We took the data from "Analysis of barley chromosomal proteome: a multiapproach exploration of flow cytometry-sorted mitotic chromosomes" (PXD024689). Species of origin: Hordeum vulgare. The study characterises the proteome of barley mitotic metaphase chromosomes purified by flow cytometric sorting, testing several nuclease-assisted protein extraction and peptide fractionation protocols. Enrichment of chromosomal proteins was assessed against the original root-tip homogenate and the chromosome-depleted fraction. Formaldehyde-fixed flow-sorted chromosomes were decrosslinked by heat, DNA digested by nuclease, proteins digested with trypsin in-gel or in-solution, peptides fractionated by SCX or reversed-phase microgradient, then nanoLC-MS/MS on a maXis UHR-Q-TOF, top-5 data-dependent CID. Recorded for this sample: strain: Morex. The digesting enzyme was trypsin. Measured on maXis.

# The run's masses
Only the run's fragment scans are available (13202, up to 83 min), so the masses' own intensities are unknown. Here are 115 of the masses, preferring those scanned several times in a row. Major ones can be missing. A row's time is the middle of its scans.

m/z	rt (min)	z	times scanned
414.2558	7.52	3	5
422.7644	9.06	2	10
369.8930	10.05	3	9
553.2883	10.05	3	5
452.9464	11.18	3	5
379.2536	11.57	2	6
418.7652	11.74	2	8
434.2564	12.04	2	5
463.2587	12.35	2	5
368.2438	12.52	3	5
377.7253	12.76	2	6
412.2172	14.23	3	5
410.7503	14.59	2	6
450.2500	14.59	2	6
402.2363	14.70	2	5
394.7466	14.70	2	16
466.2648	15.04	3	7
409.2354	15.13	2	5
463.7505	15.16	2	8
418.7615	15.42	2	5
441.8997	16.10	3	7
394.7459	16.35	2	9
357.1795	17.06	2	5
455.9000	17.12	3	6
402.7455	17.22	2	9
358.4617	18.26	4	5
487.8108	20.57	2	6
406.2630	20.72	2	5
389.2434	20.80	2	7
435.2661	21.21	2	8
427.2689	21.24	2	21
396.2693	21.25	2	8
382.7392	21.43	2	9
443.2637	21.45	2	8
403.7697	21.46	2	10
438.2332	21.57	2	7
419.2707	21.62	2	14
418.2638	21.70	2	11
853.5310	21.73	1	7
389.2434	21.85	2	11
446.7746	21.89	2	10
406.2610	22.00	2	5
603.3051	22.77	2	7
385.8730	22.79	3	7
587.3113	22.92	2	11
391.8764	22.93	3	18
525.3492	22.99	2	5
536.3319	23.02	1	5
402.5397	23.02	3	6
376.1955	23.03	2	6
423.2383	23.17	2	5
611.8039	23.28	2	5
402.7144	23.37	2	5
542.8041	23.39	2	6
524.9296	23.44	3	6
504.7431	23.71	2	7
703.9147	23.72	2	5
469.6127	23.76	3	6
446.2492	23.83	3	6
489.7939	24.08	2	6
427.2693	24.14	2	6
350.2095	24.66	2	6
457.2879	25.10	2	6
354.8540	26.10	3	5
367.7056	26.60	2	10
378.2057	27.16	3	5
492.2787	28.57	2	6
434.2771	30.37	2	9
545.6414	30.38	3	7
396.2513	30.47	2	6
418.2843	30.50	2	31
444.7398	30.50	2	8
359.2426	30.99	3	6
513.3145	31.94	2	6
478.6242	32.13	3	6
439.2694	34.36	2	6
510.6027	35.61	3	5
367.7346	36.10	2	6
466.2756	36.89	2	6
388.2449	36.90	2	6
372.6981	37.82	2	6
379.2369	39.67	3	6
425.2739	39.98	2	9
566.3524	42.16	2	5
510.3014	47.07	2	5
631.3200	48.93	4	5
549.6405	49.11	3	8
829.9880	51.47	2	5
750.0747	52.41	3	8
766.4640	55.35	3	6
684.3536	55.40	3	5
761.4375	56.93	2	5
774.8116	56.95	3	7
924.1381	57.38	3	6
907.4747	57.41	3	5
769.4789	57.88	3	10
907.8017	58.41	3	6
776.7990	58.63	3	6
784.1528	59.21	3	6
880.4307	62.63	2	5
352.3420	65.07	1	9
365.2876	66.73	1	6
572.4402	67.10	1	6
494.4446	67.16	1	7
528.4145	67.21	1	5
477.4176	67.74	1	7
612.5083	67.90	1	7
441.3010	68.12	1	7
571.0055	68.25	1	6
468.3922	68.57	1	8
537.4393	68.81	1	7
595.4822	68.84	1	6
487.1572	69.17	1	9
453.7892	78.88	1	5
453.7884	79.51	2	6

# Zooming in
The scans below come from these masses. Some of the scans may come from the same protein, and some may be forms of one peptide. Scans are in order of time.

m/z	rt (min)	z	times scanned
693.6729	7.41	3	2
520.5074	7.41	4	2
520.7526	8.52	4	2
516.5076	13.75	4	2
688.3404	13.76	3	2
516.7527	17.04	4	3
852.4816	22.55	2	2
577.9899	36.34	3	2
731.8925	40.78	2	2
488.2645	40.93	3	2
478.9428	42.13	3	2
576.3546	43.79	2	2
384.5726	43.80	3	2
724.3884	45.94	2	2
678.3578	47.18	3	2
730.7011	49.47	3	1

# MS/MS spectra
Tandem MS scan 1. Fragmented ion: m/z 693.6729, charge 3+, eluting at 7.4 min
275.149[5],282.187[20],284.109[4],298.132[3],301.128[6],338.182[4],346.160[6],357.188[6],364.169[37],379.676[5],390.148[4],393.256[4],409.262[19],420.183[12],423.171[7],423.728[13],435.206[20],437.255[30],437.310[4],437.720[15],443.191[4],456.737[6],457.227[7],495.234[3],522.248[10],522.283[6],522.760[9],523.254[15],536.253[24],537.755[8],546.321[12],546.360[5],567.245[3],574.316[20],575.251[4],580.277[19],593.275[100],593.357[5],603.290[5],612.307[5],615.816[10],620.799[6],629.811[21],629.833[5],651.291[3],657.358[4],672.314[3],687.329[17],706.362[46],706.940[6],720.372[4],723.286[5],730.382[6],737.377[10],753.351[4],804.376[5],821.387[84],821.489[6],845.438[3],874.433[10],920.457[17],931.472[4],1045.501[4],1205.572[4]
Likeliest peptide: VTVHHYHGNNVDLGTAC(+57.02)GK
Assignment confidence: confident, 99%
Alternatives: -
Fragment assignments: 282.187 is b3-H2O, 338.182 is internal-TVH, 346.160 is y3-H2O, 364.169 is y3, 390.148 is internal-GTAC(+57.02), 409.262 is a4, 435.206 is y4, 437.255 is b4, 437.720 is b7++, 443.191 is internal-NNVD, 457.227 is b8-H2O++, 523.254 is b9++, 536.253 is y5, 546.321 is a5, 574.316 is b5, 575.251 is internal-HHYH, 580.277 is b10++, 593.275 is y6, 603.290 is y12++, 620.799 is b11-H2O++, 629.811 is b11++, 687.329 is b12++, 706.362 is y7, 737.377 is b6, 753.351 is y14++, 804.376 is y8-NH3, 821.387 is y8, 874.433 is b7, 920.457 is y9, 931.472 is b8, 1045.501 is b9, 1205.572 is y12

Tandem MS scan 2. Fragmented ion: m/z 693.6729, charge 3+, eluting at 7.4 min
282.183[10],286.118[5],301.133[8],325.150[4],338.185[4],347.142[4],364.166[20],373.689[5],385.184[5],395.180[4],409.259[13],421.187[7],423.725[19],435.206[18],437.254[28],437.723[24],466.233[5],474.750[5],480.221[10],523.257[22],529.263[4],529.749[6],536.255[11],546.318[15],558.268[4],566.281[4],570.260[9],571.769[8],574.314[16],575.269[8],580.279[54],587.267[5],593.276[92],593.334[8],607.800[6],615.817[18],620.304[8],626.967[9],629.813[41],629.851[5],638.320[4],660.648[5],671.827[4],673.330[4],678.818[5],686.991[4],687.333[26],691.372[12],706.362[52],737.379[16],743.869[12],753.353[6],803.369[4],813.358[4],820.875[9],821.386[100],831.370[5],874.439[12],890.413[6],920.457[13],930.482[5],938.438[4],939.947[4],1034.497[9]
Same precursor as scan 1 and at about the same time. Recurring here: scan 1's y3, y4, y5, y6, y7, y8, y9 and y14++.
Likeliest peptide: VTVHHYHGNNVDLGTAC(+57.02)GK
Assignment confidence: confident, 99%
Alternatives: -
Fragment assignments: 282.183 is b3-H2O, 286.118 is internal-GNN, 301.133 is internal-HY, 338.185 is internal-TVH, 347.142 is y3-NH3, 364.166 is y3, 385.184 is internal-GNNV, 409.259 is a4, 435.206 is y4, 437.254 is b4, 437.723 is b7++, 466.233 is b8++, 523.257 is b9++, 536.255 is y5, 546.318 is a5, 571.769 is b10-NH3++, 574.314 is b5, 575.269 is y6-H2O, 580.279 is b10++, 593.276 is y6, 626.967 is y17+++, 629.813 is b11++, 660.648 is y18+++, 678.818 is b12-NH3++, 687.333 is b12++, 706.362 is y7, 737.379 is b6, 743.869 is b13++, 753.353 is y14++, 821.386 is y8, 874.439 is b7, 890.413 is y16++, 920.457 is y9, 938.438 is b17++, 939.947 is y17++, 1034.497 is y10

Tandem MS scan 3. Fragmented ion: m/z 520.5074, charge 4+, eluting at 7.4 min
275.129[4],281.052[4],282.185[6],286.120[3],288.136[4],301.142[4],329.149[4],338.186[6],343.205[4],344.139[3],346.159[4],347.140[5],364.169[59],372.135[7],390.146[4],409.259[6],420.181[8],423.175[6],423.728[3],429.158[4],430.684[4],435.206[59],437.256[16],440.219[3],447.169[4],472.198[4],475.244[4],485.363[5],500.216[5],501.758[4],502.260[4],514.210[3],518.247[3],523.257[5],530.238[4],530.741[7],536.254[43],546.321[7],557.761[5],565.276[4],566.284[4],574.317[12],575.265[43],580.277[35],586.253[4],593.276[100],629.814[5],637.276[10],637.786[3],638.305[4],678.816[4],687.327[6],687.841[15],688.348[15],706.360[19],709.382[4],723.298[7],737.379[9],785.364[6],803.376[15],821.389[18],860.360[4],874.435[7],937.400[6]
The same neutral mass as scan 1, in a different charge state and at about the same time. Recurring here: that scan's b11++, b12++, y3, y4, y5, y6, y7 and y8.
Likeliest peptide: VTVHHYHGNNVDLGTAC(+57.02)GK
Assignment confidence: confident, 99%
Alternatives: -
Fragment assignments: 275.129 is internal-HH, 282.185 is b3-H2O, 286.120 is internal-GNN, 288.136 is y6-H2O++, 329.149 is internal-NVD, 338.186 is internal-TVH, 346.159 is y3-H2O, 347.140 is y3-NH3, 364.169 is y3, 390.146 is internal-GTAC(+57.02), 409.259 is a4, 423.175 is internal-HGNN, 435.206 is y4, 437.256 is b4, 472.198 is internal-YHGN, 475.244 is internal-TVHH, 518.247 is y5-H2O, 523.257 is b9++, 536.254 is y5, 546.321 is a5, 574.317 is b5, 575.265 is y6-H2O, 580.277 is b10++, 593.276 is y6, 629.814 is b11++, 678.816 is b12-NH3++, 687.327 is b12++, 688.348 is y7-H2O, 706.360 is y7, 709.382 is a6, 737.379 is b6, 803.376 is y8-H2O, 821.389 is y8, 874.435 is b7

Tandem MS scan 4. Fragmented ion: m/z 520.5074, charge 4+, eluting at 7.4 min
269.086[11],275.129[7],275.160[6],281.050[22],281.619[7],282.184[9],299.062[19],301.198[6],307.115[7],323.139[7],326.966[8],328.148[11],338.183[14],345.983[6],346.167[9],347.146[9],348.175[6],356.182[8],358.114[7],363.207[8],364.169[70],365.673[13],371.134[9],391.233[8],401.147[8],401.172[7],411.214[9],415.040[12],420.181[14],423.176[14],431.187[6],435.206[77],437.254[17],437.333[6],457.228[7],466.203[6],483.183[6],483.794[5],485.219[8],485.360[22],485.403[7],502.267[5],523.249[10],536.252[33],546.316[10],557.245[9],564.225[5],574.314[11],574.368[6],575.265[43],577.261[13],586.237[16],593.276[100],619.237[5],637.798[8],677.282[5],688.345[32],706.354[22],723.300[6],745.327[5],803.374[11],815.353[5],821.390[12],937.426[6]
Same precursor as scan 3 and at about the same time. The peaks in common include scan 3's b5, b9++, y3, y4, y5, y6, y7 and y8.
Likeliest peptide: VTVHHYHGNNVDLGTAC(+57.02)GK
Assignment confidence: confident, 99%
Alternatives: -
Fragment assignments: 275.129 is internal-HH, 282.184 is b3-H2O, 338.183 is internal-TVH, 347.146 is y3-NH3, 364.169 is y3, 423.176 is internal-HGNN, 435.206 is y4, 437.254 is b4, 457.228 is b8-H2O++, 523.249 is b9++, 536.252 is y5, 546.316 is a5, 574.314 is b5, 575.265 is y6-H2O, 593.276 is y6, 688.345 is y7-H2O, 706.354 is y7, 803.374 is y8-H2O, 821.390 is y8

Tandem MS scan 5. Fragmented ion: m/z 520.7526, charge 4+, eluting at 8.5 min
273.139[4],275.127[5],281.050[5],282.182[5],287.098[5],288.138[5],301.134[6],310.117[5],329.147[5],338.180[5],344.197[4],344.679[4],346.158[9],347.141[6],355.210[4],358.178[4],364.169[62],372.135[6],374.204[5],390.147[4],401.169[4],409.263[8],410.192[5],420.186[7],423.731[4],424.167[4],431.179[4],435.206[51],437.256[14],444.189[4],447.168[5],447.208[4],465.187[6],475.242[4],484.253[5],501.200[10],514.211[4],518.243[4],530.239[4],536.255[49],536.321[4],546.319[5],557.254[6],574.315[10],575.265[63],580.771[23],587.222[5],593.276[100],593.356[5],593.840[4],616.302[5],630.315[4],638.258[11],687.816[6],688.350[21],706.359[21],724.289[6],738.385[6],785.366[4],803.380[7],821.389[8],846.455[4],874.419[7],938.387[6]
Likeliest peptide: VTVHHYHGN(+0.98)NVDLGTAC(+57.02)GK
Assignment confidence: possible, 45%
Alternatives: VTVHHYHGNN(+0.98)VDLGTAC(+57.02)GK (unlikely, 25%)
Fragment assignments, assuming the first: 273.139 is internal-HY-CO, 275.127 is internal-HH, 282.182 is b3-H2O, 288.138 is y6-H2O++, 301.134 is internal-HY, 310.117 is internal-HGN(+0.98), 329.147 is internal-N(+0.98)NV, 344.679 is y7-H2O++, 346.158 is y3-H2O, 347.141 is y3-NH3, 364.169 is y3, 390.147 is internal-GTAC(+57.02), 409.263 is a4, 435.206 is y4, 437.256 is b4, 475.242 is internal-TVHH, 518.243 is y5-H2O, 536.255 is y5, 546.319 is a5, 574.315 is b5, 575.265 is y11++, 580.771 is b10++, 593.276 is y6, 687.816 is b12++, 688.350 is y7-H2O, 706.359 is y7, 803.380 is y8-H2O, 821.389 is y8

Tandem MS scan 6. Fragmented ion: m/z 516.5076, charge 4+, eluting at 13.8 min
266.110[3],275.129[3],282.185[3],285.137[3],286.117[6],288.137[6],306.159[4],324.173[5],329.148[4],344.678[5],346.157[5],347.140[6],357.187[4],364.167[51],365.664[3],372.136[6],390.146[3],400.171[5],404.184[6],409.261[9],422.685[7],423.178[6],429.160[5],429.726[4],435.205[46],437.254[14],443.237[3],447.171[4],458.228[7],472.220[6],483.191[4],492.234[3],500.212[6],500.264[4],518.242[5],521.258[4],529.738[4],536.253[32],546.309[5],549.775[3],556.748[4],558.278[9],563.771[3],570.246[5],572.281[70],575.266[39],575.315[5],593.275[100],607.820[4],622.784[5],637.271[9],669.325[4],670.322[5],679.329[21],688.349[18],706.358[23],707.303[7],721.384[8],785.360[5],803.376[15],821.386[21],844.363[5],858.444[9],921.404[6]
Likeliest peptide: ISVHHFHGNNVDLGTAC(+57.02)GK
Assignment confidence: confident, 99%
Alternatives: -
Fragment assignments: 275.129 is internal-HH, 282.185 is b3-H2O, 285.137 is internal-HF, 286.117 is internal-GNN, 288.137 is y6-H2O++, 329.148 is internal-NVD, 344.678 is y7-H2O++, 346.157 is y3-H2O, 347.140 is y3-NH3, 364.167 is y3, 390.146 is internal-GTAC(+57.02), 409.261 is a4, 423.178 is internal-HGNN, 429.726 is b7++, 435.205 is y4, 437.254 is b4, 518.242 is y5-H2O, 536.253 is y5, 563.771 is b10-NH3++, 572.281 is b10++, 575.266 is y6-H2O, 593.275 is y6, 670.322 is b12-H2O++, 679.329 is b12++, 688.349 is y7-H2O, 706.358 is y7, 721.384 is b6, 803.376 is y8-H2O, 821.386 is y8, 858.444 is b7

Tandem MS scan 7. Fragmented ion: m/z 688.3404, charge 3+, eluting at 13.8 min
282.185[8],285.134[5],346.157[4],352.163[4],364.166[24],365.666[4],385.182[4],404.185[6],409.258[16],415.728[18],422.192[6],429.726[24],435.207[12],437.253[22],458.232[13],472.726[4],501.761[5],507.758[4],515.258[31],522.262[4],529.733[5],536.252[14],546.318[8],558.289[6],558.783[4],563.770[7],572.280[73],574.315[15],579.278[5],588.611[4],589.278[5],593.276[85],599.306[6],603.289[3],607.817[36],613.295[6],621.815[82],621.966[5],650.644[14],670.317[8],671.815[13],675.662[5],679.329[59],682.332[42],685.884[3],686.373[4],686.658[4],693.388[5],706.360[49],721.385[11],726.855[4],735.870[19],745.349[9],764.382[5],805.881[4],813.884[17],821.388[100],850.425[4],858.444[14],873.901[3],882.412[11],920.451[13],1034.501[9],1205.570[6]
Same neutral mass as scan 6, at another charge and at about the same time. The peaks in common include scan 6's b10++, b12++, y3, y4, y5, y6, y7 and y8.
Likeliest peptide: ISVHHFHGNNVDLGTAC(+57.02)GK
Assignment confidence: confident, 99%
Alternatives: -
Fragment assignments: 282.185 is b3-H2O, 285.134 is internal-HF, 346.157 is y3-H2O, 364.166 is y3, 409.258 is a4, 429.726 is b7++, 435.207 is y4, 437.253 is b4, 458.232 is b8++, 515.258 is b9++, 536.252 is y5, 546.318 is a5, 563.770 is b10-NH3++, 572.280 is b10++, 574.315 is b5, 588.611 is y16+++, 593.276 is y6, 603.289 is y12++, 613.295 is b11-NH3++, 621.815 is b11++, 650.644 is y18+++, 670.317 is b12-H2O++, 671.815 is y13++, 679.329 is b12++, 682.332 is precursor-H2O+++, 693.388 is a6, 706.360 is y7, 721.385 is b6, 735.870 is b13++, 745.349 is y14++, 764.382 is b14++, 813.884 is y15++, 821.388 is y8, 850.425 is b16++, 858.444 is b7, 873.901 is y16-NH3++, 882.412 is y16++, 920.451 is y9, 1034.501 is y10, 1205.570 is y12

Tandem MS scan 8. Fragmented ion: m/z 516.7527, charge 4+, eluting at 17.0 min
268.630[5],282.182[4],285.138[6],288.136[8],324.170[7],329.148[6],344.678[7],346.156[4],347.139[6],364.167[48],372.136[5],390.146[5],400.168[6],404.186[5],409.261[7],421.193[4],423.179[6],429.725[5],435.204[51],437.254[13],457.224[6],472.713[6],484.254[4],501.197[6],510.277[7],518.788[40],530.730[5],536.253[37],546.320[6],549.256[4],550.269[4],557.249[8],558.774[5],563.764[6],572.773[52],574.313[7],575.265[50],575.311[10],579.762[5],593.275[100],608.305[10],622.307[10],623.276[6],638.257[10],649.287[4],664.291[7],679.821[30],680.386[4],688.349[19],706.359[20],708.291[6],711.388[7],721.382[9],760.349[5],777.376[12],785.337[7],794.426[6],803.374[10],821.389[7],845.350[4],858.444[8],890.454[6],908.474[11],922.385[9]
Compared with scan 6, this peptide measures about 0.98 Da heavier. The peaks in common include scan 6's b7, b7++, y3, y4, y5, y6, y7 and y8. Shifted by that mass, divided by the ion's charge: that scan's b10++ to 572.773, b12++ to 679.821.
Likeliest peptide: ISVHHFHGNN(+0.98)VDLGTAC(+57.02)GK
Assignment confidence: possible, 55%
Alternatives: ISVHHFHGN(+0.98)NVDLGTAC(+57.02)GK (unlikely, 30%)
Fragment assignments, assuming the first: 268.630 is y5++, 282.182 is b3-H2O, 285.138 is internal-HF, 288.136 is y6-H2O++, 324.170 is internal-SVH, 329.148 is internal-NN(+0.98)V, 344.678 is y7-H2O++, 346.156 is y3-H2O, 347.139 is y3-NH3, 364.167 is y3, 390.146 is internal-GTAC(+57.02), 409.261 is a4, 429.725 is b7++, 435.204 is y4, 437.254 is b4, 536.253 is y5, 546.320 is a5, 563.764 is b10-H2O++, 572.773 is b10++, 574.313 is b5, 575.265 is y11++, 593.275 is y6, 622.307 is b11++, 679.821 is b12++, 688.349 is y7-H2O, 706.359 is y7, 721.382 is b6, 803.374 is y8-H2O, 821.389 is y8, 858.444 is b7

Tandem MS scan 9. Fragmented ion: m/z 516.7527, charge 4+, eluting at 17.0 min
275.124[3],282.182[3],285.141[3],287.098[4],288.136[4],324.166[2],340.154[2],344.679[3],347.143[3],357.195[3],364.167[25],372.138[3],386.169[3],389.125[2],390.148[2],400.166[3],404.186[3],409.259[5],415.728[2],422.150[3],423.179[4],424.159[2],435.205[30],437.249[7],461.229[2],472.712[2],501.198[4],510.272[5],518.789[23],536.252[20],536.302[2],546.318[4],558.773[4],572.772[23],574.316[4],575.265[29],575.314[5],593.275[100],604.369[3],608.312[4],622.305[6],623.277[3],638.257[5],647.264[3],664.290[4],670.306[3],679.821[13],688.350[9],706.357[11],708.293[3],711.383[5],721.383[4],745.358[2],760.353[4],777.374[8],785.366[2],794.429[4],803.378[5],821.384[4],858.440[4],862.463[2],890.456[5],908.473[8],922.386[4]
Against scan 6, the neutral mass is about 0.98 Da heavier. Recurring here: scan 6's b6, b7, y3, y4, y5, y6, y7 and y8. Shifted by that mass, divided by the ion's charge: scan 6's b10++ to 572.772, b12++ to 679.821.
Likeliest peptide: ISVHHFHGNN(+0.98)VDLGTAC(+57.02)GK
Assignment confidence: possible, 55%
Alternatives: ISVHHFHGN(+0.98)NVDLGTAC(+57.02)GK (possible, 40%)
Fragment assignments, assuming the first: 275.124 is internal-HH, 282.182 is b3-H2O, 287.098 is internal-GNN(+0.98), 288.136 is y6-H2O++, 324.166 is internal-SVH, 344.679 is y7-H2O++, 347.143 is y3-NH3, 364.167 is y3, 386.169 is internal-GNN(+0.98)V, 390.148 is internal-GTAC(+57.02), 409.259 is a4, 424.159 is internal-HGNN(+0.98), 435.205 is y4, 437.249 is b4, 461.229 is internal-SVHH, 536.252 is y5, 546.318 is a5, 572.772 is b10++, 574.316 is b5, 575.265 is y11++, 593.275 is y6, 622.305 is b11++, 679.821 is b12++, 688.350 is y7-H2O, 706.357 is y7, 721.383 is b6, 803.378 is y8-H2O, 821.384 is y8, 858.440 is b7

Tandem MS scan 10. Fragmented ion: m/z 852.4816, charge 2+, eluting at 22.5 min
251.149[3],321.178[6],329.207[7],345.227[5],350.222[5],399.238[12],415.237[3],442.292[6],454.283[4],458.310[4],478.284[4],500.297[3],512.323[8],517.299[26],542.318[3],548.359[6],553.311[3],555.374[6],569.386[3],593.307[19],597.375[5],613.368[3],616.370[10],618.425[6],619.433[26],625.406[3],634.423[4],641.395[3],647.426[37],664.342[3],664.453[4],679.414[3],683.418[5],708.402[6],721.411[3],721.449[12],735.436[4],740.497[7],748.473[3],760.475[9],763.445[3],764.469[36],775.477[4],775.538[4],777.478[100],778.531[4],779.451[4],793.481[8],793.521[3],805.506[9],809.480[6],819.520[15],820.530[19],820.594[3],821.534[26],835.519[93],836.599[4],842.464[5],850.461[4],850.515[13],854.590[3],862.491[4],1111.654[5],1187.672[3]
Likeliest peptide: HIVQDLRPEVPVSSK
Assignment confidence: probable, 90%
Alternatives: -
Fragment assignments: 251.149 is b2, 321.178 is y3, 350.222 is b3, 478.284 is b4, 517.299 is y5, 593.307 is b5, 616.370 is y6, 842.464 is y8, 862.491 is b7, 1111.654 is y10, 1187.672 is b10

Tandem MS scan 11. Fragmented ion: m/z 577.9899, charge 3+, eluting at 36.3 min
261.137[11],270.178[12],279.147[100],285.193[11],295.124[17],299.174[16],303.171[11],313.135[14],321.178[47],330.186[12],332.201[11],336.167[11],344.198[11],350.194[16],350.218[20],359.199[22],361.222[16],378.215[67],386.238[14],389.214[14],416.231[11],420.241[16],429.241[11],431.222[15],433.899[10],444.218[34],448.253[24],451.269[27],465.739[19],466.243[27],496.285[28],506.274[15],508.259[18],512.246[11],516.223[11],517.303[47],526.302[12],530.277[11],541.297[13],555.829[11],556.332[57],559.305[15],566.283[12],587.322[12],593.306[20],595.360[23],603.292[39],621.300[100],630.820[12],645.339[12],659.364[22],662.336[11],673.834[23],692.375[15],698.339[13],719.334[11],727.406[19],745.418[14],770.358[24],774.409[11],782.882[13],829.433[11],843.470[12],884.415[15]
Against scan 10, the neutral mass is about 28.00 Da heavier. Shared peaks include that scan's y3 and y5. Shifted by that mass: that scan's b2 to 279.147, b3 to 378.215, b4 to 506.274, b5 to 621.300.
Likeliest peptide: (+27.99)-HIVQDLRPEVPVSSK
Assignment confidence: probable, 85%
Alternatives: -
Fragment assignments: 261.137 is b2-H2O, 279.147 is b2, 303.171 is y3-H2O, 321.178 is y3, 350.218 is a3, 378.215 is b3, 506.274 is b4, 517.303 is y5, 556.332 is y10++, 593.306 is a5, 603.292 is b5-H2O, 621.300 is b5, 727.406 is y13++, 745.418 is y7

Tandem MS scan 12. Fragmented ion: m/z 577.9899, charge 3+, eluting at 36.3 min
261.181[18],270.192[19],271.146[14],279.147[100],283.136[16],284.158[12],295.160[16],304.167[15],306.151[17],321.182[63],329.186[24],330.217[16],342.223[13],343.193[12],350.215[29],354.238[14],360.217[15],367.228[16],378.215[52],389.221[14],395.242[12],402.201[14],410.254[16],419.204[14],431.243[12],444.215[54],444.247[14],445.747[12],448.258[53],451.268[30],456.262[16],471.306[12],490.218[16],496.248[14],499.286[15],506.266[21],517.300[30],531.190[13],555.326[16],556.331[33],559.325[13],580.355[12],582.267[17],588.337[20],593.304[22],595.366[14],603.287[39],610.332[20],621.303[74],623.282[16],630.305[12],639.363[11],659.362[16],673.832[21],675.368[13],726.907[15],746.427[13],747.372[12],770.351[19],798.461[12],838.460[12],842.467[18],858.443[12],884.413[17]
The same precursor as scan 11 and at about the same time. Recurring here: that scan's b2, b3, b5, y3, y5 and y10++.
Likeliest peptide: (+27.99)-HIVQDLRPEVPVSSK
Assignment confidence: probable, 85%
Alternatives: -
Fragment assignments: 279.147 is b2, 321.182 is y3, 378.215 is b3, 445.747 is b7++, 499.286 is y5-H2O, 517.300 is y5, 556.331 is y10++, 593.304 is a5, 603.287 is b5-H2O, 621.303 is b5, 842.467 is y8

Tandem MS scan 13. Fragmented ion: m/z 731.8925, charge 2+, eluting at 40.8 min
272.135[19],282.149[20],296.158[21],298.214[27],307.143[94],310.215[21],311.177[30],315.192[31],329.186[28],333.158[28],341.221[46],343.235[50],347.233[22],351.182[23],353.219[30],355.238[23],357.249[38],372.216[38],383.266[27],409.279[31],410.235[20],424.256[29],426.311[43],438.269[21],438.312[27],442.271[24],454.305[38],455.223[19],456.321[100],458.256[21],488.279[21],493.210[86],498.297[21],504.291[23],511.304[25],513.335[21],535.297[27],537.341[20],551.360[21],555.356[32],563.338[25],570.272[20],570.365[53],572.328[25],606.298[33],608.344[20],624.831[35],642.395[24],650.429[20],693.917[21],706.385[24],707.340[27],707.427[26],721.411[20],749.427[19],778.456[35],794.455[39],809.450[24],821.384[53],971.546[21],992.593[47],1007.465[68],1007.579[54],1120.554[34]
Likeliest peptide: TIKLWNTLGEC(+57.02)K
Assignment confidence: confident, 99%
Alternatives: -
Fragment assignments: 307.143 is y2, 343.235 is b3, 438.312 is b4-H2O, 456.321 is b4, 493.210 is y4, 606.298 is y5, 624.831 is y10++, 642.395 is b5, 707.340 is y6, 821.384 is y7, 1007.465 is y8, 1120.554 is y9

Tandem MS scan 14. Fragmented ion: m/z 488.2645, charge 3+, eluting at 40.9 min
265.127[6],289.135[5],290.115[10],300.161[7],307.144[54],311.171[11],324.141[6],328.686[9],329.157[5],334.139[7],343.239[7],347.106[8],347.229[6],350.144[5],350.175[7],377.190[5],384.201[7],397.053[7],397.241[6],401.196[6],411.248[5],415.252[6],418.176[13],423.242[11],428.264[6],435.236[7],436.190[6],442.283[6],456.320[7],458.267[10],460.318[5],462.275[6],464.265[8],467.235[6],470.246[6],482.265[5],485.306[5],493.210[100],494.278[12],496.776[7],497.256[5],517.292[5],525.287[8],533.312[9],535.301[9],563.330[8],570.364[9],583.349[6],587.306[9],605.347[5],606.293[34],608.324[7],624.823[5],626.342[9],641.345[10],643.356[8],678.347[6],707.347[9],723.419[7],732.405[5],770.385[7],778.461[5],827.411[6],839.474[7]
Same neutral mass as scan 13, at another charge and at about the same time. Shared peaks include that scan's b3, b4, y2, y4, y5, y6 and y10++.
Likeliest peptide: TIKLWNTLGEC(+57.02)K
Assignment confidence: confident, 99%
Alternatives: -
Fragment assignments: 289.135 is y2-H2O, 290.115 is y2-NH3, 307.144 is y2, 343.239 is b3, 347.106 is internal-GEC(+57.02), 418.176 is y3-H2O, 428.264 is internal-KLW, 436.190 is y3, 456.320 is b4, 482.265 is precursor-H2O+++, 493.210 is y4, 606.293 is y5, 624.823 is y10++, 707.347 is y6, 839.474 is b7-H2O

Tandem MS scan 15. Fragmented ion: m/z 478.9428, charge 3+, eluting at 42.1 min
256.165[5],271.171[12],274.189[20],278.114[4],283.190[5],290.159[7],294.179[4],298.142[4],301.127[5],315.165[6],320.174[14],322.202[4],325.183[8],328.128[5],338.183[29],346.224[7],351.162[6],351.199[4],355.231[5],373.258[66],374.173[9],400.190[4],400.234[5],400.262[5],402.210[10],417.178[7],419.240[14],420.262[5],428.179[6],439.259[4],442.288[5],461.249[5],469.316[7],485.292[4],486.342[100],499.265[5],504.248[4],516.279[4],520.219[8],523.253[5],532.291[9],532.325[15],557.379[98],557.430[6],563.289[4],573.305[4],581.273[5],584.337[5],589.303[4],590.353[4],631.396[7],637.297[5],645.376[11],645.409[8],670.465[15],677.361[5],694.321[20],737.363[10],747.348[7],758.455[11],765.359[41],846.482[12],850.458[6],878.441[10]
Likeliest peptide: SLHPSDGALALVVR
Assignment confidence: confident, 99%
Alternatives: -
Fragment assignments: 256.165 is internal-ALA, 274.189 is y2, 320.174 is b3-H2O, 338.183 is b3, 373.258 is y3, 374.173 is b8-H2O++, 428.179 is internal-PSDGA, 469.316 is y4-NH3, 486.342 is y4, 557.379 is y5, 637.297 is b6, 670.465 is y6, 694.321 is b7, 737.363 is a8, 747.348 is b8-H2O, 765.359 is b8, 878.441 is b9

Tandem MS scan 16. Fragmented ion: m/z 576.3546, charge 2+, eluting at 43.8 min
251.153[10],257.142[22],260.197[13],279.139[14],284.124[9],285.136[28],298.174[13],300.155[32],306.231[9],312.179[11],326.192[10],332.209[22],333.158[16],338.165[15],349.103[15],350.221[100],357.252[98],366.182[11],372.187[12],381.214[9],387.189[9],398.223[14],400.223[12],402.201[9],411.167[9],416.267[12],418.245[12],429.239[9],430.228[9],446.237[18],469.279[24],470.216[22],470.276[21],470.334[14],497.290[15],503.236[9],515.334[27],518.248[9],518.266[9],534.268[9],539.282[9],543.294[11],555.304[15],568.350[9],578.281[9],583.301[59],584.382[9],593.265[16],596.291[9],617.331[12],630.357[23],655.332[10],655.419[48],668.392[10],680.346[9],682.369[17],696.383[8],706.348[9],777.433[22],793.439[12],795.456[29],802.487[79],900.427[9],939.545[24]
Likeliest peptide: VLHFANLPIK
Assignment confidence: confident, 99%
Alternatives: -
Fragment assignments: 251.153 is internal-LH, 257.142 is internal-HF-CO, 260.197 is y2, 285.136 is internal-HF, 332.209 is b3-H2O, 333.158 is internal-FAN, 350.221 is b3, 357.252 is y3, 398.223 is internal-LHF, 470.216 is internal-HFAN, 470.276 is y8++, 470.334 is y4, 497.290 is b4, 584.382 is y5, 655.419 is y6, 682.369 is b6, 777.433 is b7-H2O, 795.456 is b7, 802.487 is y7, 939.545 is y8

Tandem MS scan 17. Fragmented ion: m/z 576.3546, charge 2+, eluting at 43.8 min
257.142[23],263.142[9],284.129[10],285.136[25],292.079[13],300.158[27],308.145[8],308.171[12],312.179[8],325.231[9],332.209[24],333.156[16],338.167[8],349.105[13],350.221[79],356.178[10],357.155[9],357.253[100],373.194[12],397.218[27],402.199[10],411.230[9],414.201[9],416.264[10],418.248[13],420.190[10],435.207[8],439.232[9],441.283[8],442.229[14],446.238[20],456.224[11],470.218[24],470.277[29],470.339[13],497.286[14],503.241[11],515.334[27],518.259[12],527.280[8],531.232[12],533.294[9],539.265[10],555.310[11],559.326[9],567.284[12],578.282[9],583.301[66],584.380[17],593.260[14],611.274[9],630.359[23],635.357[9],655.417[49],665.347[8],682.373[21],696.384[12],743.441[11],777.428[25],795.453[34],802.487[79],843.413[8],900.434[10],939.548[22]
The same precursor as scan 16 and at about the same time. Recurring here: scan 16's b7, y3, y4, y5, y6, y7, y8 and y8++.
Likeliest peptide: VLHFANLPIK
Assignment confidence: confident, 99%
Alternatives: -
Fragment assignments: 257.142 is internal-HF-CO, 285.136 is internal-HF, 332.209 is b3-H2O, 333.156 is internal-FAN, 350.221 is b3, 357.253 is y3, 470.218 is internal-HFAN, 470.277 is y8++, 470.339 is y4, 497.286 is b4, 584.380 is y5, 655.417 is y6, 665.347 is b6-NH3, 682.373 is b6, 795.453 is b7, 802.487 is y7, 939.548 is y8

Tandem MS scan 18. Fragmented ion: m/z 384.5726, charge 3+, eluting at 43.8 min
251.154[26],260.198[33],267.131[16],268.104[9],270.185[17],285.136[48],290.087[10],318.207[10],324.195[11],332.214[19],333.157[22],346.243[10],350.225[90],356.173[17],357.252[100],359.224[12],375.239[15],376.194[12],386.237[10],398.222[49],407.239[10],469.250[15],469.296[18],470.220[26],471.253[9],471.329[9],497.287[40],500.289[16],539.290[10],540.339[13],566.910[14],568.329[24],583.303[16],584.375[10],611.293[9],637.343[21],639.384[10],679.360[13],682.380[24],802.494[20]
Same neutral mass as scan 16, at another charge and at about the same time. Shared peaks include that scan's b3, b4, b6, y2, y3, y5 and y7.
Likeliest peptide: VLHFANLPIK
Assignment confidence: confident, 99%
Alternatives: -
Fragment assignments: 251.154 is internal-LH, 260.198 is y2, 285.136 is internal-HF, 332.214 is b3-H2O, 333.157 is internal-FAN, 350.225 is b3, 356.173 is internal-HFA, 357.252 is y3, 398.222 is b7++, 469.296 is a4, 470.220 is internal-HFAN, 497.287 is b4, 568.329 is b5, 584.375 is y5, 682.380 is b6, 802.494 is y7

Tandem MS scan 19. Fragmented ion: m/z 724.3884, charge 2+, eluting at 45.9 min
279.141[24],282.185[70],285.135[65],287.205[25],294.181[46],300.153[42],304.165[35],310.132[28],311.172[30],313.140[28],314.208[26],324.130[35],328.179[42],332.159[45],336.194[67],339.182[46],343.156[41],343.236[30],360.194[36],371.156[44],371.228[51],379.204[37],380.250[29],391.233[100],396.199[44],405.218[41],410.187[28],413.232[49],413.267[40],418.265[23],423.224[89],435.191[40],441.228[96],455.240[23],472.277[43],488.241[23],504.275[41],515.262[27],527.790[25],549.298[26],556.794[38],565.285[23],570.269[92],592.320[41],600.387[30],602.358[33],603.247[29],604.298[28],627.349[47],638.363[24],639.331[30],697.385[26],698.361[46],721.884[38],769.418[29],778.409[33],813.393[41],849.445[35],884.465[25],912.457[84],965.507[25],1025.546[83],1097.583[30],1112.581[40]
Likeliest peptide: FVGHEKDVLSVAF
Assignment confidence: confident, 99%
Alternatives: -
Fragment assignments: 304.165 is b3, 324.130 is internal-GHE, 336.194 is y3, 371.228 is internal-LSVA, 405.218 is y4-H2O, 413.232 is a4, 423.224 is y4, 441.228 is b4, 504.275 is y9++, 556.794 is b10++, 570.269 is b5, 592.320 is y11-H2O++, 698.361 is b6, 813.393 is b7, 884.465 is a8, 912.457 is b8, 1025.546 is b9, 1112.581 is b10

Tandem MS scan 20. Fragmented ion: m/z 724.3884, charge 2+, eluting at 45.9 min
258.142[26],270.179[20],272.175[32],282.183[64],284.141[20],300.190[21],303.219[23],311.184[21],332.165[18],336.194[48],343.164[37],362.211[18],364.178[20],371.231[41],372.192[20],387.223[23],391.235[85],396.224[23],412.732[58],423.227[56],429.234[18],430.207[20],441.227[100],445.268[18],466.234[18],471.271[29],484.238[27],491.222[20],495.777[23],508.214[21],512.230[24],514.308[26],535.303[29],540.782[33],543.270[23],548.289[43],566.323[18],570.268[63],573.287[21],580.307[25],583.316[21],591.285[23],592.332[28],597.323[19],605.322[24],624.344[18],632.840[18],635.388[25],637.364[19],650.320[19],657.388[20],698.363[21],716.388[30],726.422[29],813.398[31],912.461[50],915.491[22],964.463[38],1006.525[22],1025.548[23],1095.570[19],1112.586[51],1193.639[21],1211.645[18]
Same precursor as scan 19 and at about the same time. Recurring here: that scan's b5, b6, b7, b8, b9, b10, y3 and y4.
Likeliest peptide: FVGHEKDVLSVAF
Assignment confidence: confident, 99%
Alternatives: -
Fragment assignments: 336.194 is y3, 371.231 is internal-LSVA, 423.227 is y4, 441.227 is b4, 548.289 is b10-NH3++, 570.268 is b5, 597.323 is b11-H2O++, 632.840 is b12-H2O++, 635.388 is y6, 698.363 is b6, 813.398 is b7, 912.461 is b8, 1025.548 is b9, 1095.570 is b10-NH3, 1112.586 is b10, 1193.639 is b11-H2O, 1211.645 is b11

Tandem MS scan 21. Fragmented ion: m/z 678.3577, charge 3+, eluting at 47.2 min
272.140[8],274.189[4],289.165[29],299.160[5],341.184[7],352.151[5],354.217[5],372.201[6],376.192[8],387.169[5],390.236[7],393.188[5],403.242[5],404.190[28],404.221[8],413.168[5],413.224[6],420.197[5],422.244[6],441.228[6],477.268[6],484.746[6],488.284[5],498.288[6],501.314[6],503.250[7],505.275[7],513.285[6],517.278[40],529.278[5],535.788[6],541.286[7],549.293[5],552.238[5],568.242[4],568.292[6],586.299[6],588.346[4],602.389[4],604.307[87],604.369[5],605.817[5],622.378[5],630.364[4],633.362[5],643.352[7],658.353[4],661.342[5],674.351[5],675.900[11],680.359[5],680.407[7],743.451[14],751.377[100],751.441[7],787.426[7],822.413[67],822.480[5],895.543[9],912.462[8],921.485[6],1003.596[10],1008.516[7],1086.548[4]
Compared with scan 19, the neutral mass is about 585.29 Da heavier. Recurring here: that scan's b4 and b8. Moved by the same mass: scan 19's y3 to 921.485 (y8 here), y4 to 1008.516 (y9 here).
Likeliest peptide: FVGHEKDVLSVAFSIDNR
Assignment confidence: confident, 99%
Alternatives: -
Fragment assignments: 272.140 is y2-NH3, 289.165 is y2, 376.192 is y6++, 404.190 is y3, 441.228 is b4, 517.278 is y4, 586.299 is y5-H2O, 604.307 is y5, 680.359 is b6-H2O, 751.377 is y6, 822.413 is y7, 912.462 is b8, 921.485 is y8, 1008.516 is y9

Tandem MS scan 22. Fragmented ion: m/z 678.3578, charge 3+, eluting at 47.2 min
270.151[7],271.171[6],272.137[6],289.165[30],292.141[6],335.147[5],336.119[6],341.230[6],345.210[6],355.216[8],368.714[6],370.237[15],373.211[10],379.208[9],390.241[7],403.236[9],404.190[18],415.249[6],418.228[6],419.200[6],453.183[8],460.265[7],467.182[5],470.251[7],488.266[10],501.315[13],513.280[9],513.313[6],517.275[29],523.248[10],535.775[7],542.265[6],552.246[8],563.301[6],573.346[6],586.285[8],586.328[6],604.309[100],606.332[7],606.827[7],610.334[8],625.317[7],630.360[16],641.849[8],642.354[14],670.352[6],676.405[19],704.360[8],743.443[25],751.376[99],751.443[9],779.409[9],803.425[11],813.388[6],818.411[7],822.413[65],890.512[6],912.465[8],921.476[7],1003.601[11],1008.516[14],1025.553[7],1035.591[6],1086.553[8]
The same precursor as scan 21 and at about the same time. The peaks in common include scan 21's y2, y3, y4, y5, y6, y7, y8 and y9.
Likeliest peptide: FVGHEKDVLSVAFSIDNR
Assignment confidence: confident, 99%
Alternatives: -
Fragment assignments: 272.137 is y2-NH3, 289.165 is y2, 404.190 is y3, 513.280 is b9++, 517.275 is y4, 604.309 is y5, 606.332 is b11++, 641.849 is b12++, 751.376 is y6, 813.388 is b7, 822.413 is y7, 912.465 is b8, 921.476 is y8, 1008.516 is y9, 1025.553 is b9

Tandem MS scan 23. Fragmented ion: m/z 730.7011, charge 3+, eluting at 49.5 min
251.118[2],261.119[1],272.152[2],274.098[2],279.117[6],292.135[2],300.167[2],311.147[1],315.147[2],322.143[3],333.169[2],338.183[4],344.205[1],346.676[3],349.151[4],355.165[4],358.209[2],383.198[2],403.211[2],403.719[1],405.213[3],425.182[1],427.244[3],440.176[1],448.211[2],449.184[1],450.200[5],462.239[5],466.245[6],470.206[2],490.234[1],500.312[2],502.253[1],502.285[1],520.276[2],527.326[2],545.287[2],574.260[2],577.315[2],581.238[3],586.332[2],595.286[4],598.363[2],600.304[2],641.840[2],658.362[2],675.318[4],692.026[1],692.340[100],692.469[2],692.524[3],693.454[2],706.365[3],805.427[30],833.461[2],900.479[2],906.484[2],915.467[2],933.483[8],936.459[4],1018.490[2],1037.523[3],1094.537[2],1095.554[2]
Likeliest peptide: MFADKIVMTGYQLPEQYR
Assignment confidence: confident, 99%
Alternatives: -
Fragment assignments: 251.118 is a2, 279.117 is b2, 322.143 is internal-TGY, 338.183 is y2, 346.676 is y5++, 349.151 is internal-GYQ, 355.165 is internal-PEQ, 403.211 is b7++, 405.213 is internal-YQL, 450.200 is internal-TGYQ, 462.239 is internal-FADK, 466.245 is y3, 595.286 is y4, 675.318 is y5-NH3, 692.340 is y5, 706.365 is b6, 805.427 is b7, 915.467 is y7-H2O, 933.483 is y7, 936.459 is b8, 1037.523 is b9, 1094.537 is b10

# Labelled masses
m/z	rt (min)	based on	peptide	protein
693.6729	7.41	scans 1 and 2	VTVHHYHGNNVDLGTAC(+57.02)GK	Predicted protein (F2E1G7)
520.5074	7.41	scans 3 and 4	VTVHHYHGNNVDLGTAC(+57.02)GK	Predicted protein (F2E1G7)
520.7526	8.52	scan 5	VTVHHYHGN(+0.98)NVDLGTAC(+57.02)GK (only a guess)	Predicted protein (F2E1G7), if the peptide is right
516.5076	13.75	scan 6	ISVHHFHGNNVDLGTAC(+57.02)GK	a variant or close relative of Predicted protein (F2E1G7)
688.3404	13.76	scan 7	ISVHHFHGNNVDLGTAC(+57.02)GK	a variant or close relative of Predicted protein (F2E1G7)
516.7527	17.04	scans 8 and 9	ISVHHFHGNN(+0.98)VDLGTAC(+57.02)GK (site uncertain)	a variant or close relative of Predicted protein (F2E1G7)
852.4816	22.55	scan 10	HIVQDLRPEVPVSSK	Predicted protein (F2DSU6)
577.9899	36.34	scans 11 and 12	(+27.99)-HIVQDLRPEVPVSSK	Predicted protein (F2DSU6)
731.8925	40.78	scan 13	TIKLWNTLGEC(+57.02)K	Predicted protein (F2DSU6)
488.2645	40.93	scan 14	TIKLWNTLGEC(+57.02)K	Predicted protein (F2DSU6)
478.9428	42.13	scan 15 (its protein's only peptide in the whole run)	SLHPSDGALALVVR	Predicted protein (F2DNA7) (rests on one peptide)
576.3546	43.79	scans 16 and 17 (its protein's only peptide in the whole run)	VLHFANLPIK	Large ribosomal subunit protein uL23m (F2EJF8) (rests on one peptide)
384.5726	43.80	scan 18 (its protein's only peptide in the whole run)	VLHFANLPIK	Large ribosomal subunit protein uL23m (F2EJF8) (rests on one peptide)
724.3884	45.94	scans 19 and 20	FVGHEKDVLSVAF	Predicted protein (F2DSU6)
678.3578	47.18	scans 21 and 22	FVGHEKDVLSVAFSIDNR	Predicted protein (F2DSU6)
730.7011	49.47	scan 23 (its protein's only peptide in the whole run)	MFADKIVMTGYQLPEQYR	Signal peptidase complex subunit 3 (F2DVW0) (rests on one peptide)

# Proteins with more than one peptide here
- Scans 1, 2, 3, 4, 6, 7, 8 and 9: 2 peptides of Predicted protein (F2E1G7) or of its close relatives. Scan 5 may belong here too.
- Scans 10, 11, 12, 13, 14, 19, 20, 21 and 22: 4 peptides of Predicted protein (LOC123444140, F2DSU6). These scans cover residues 111-128, 138-149 and 280-294 of its 332 residues.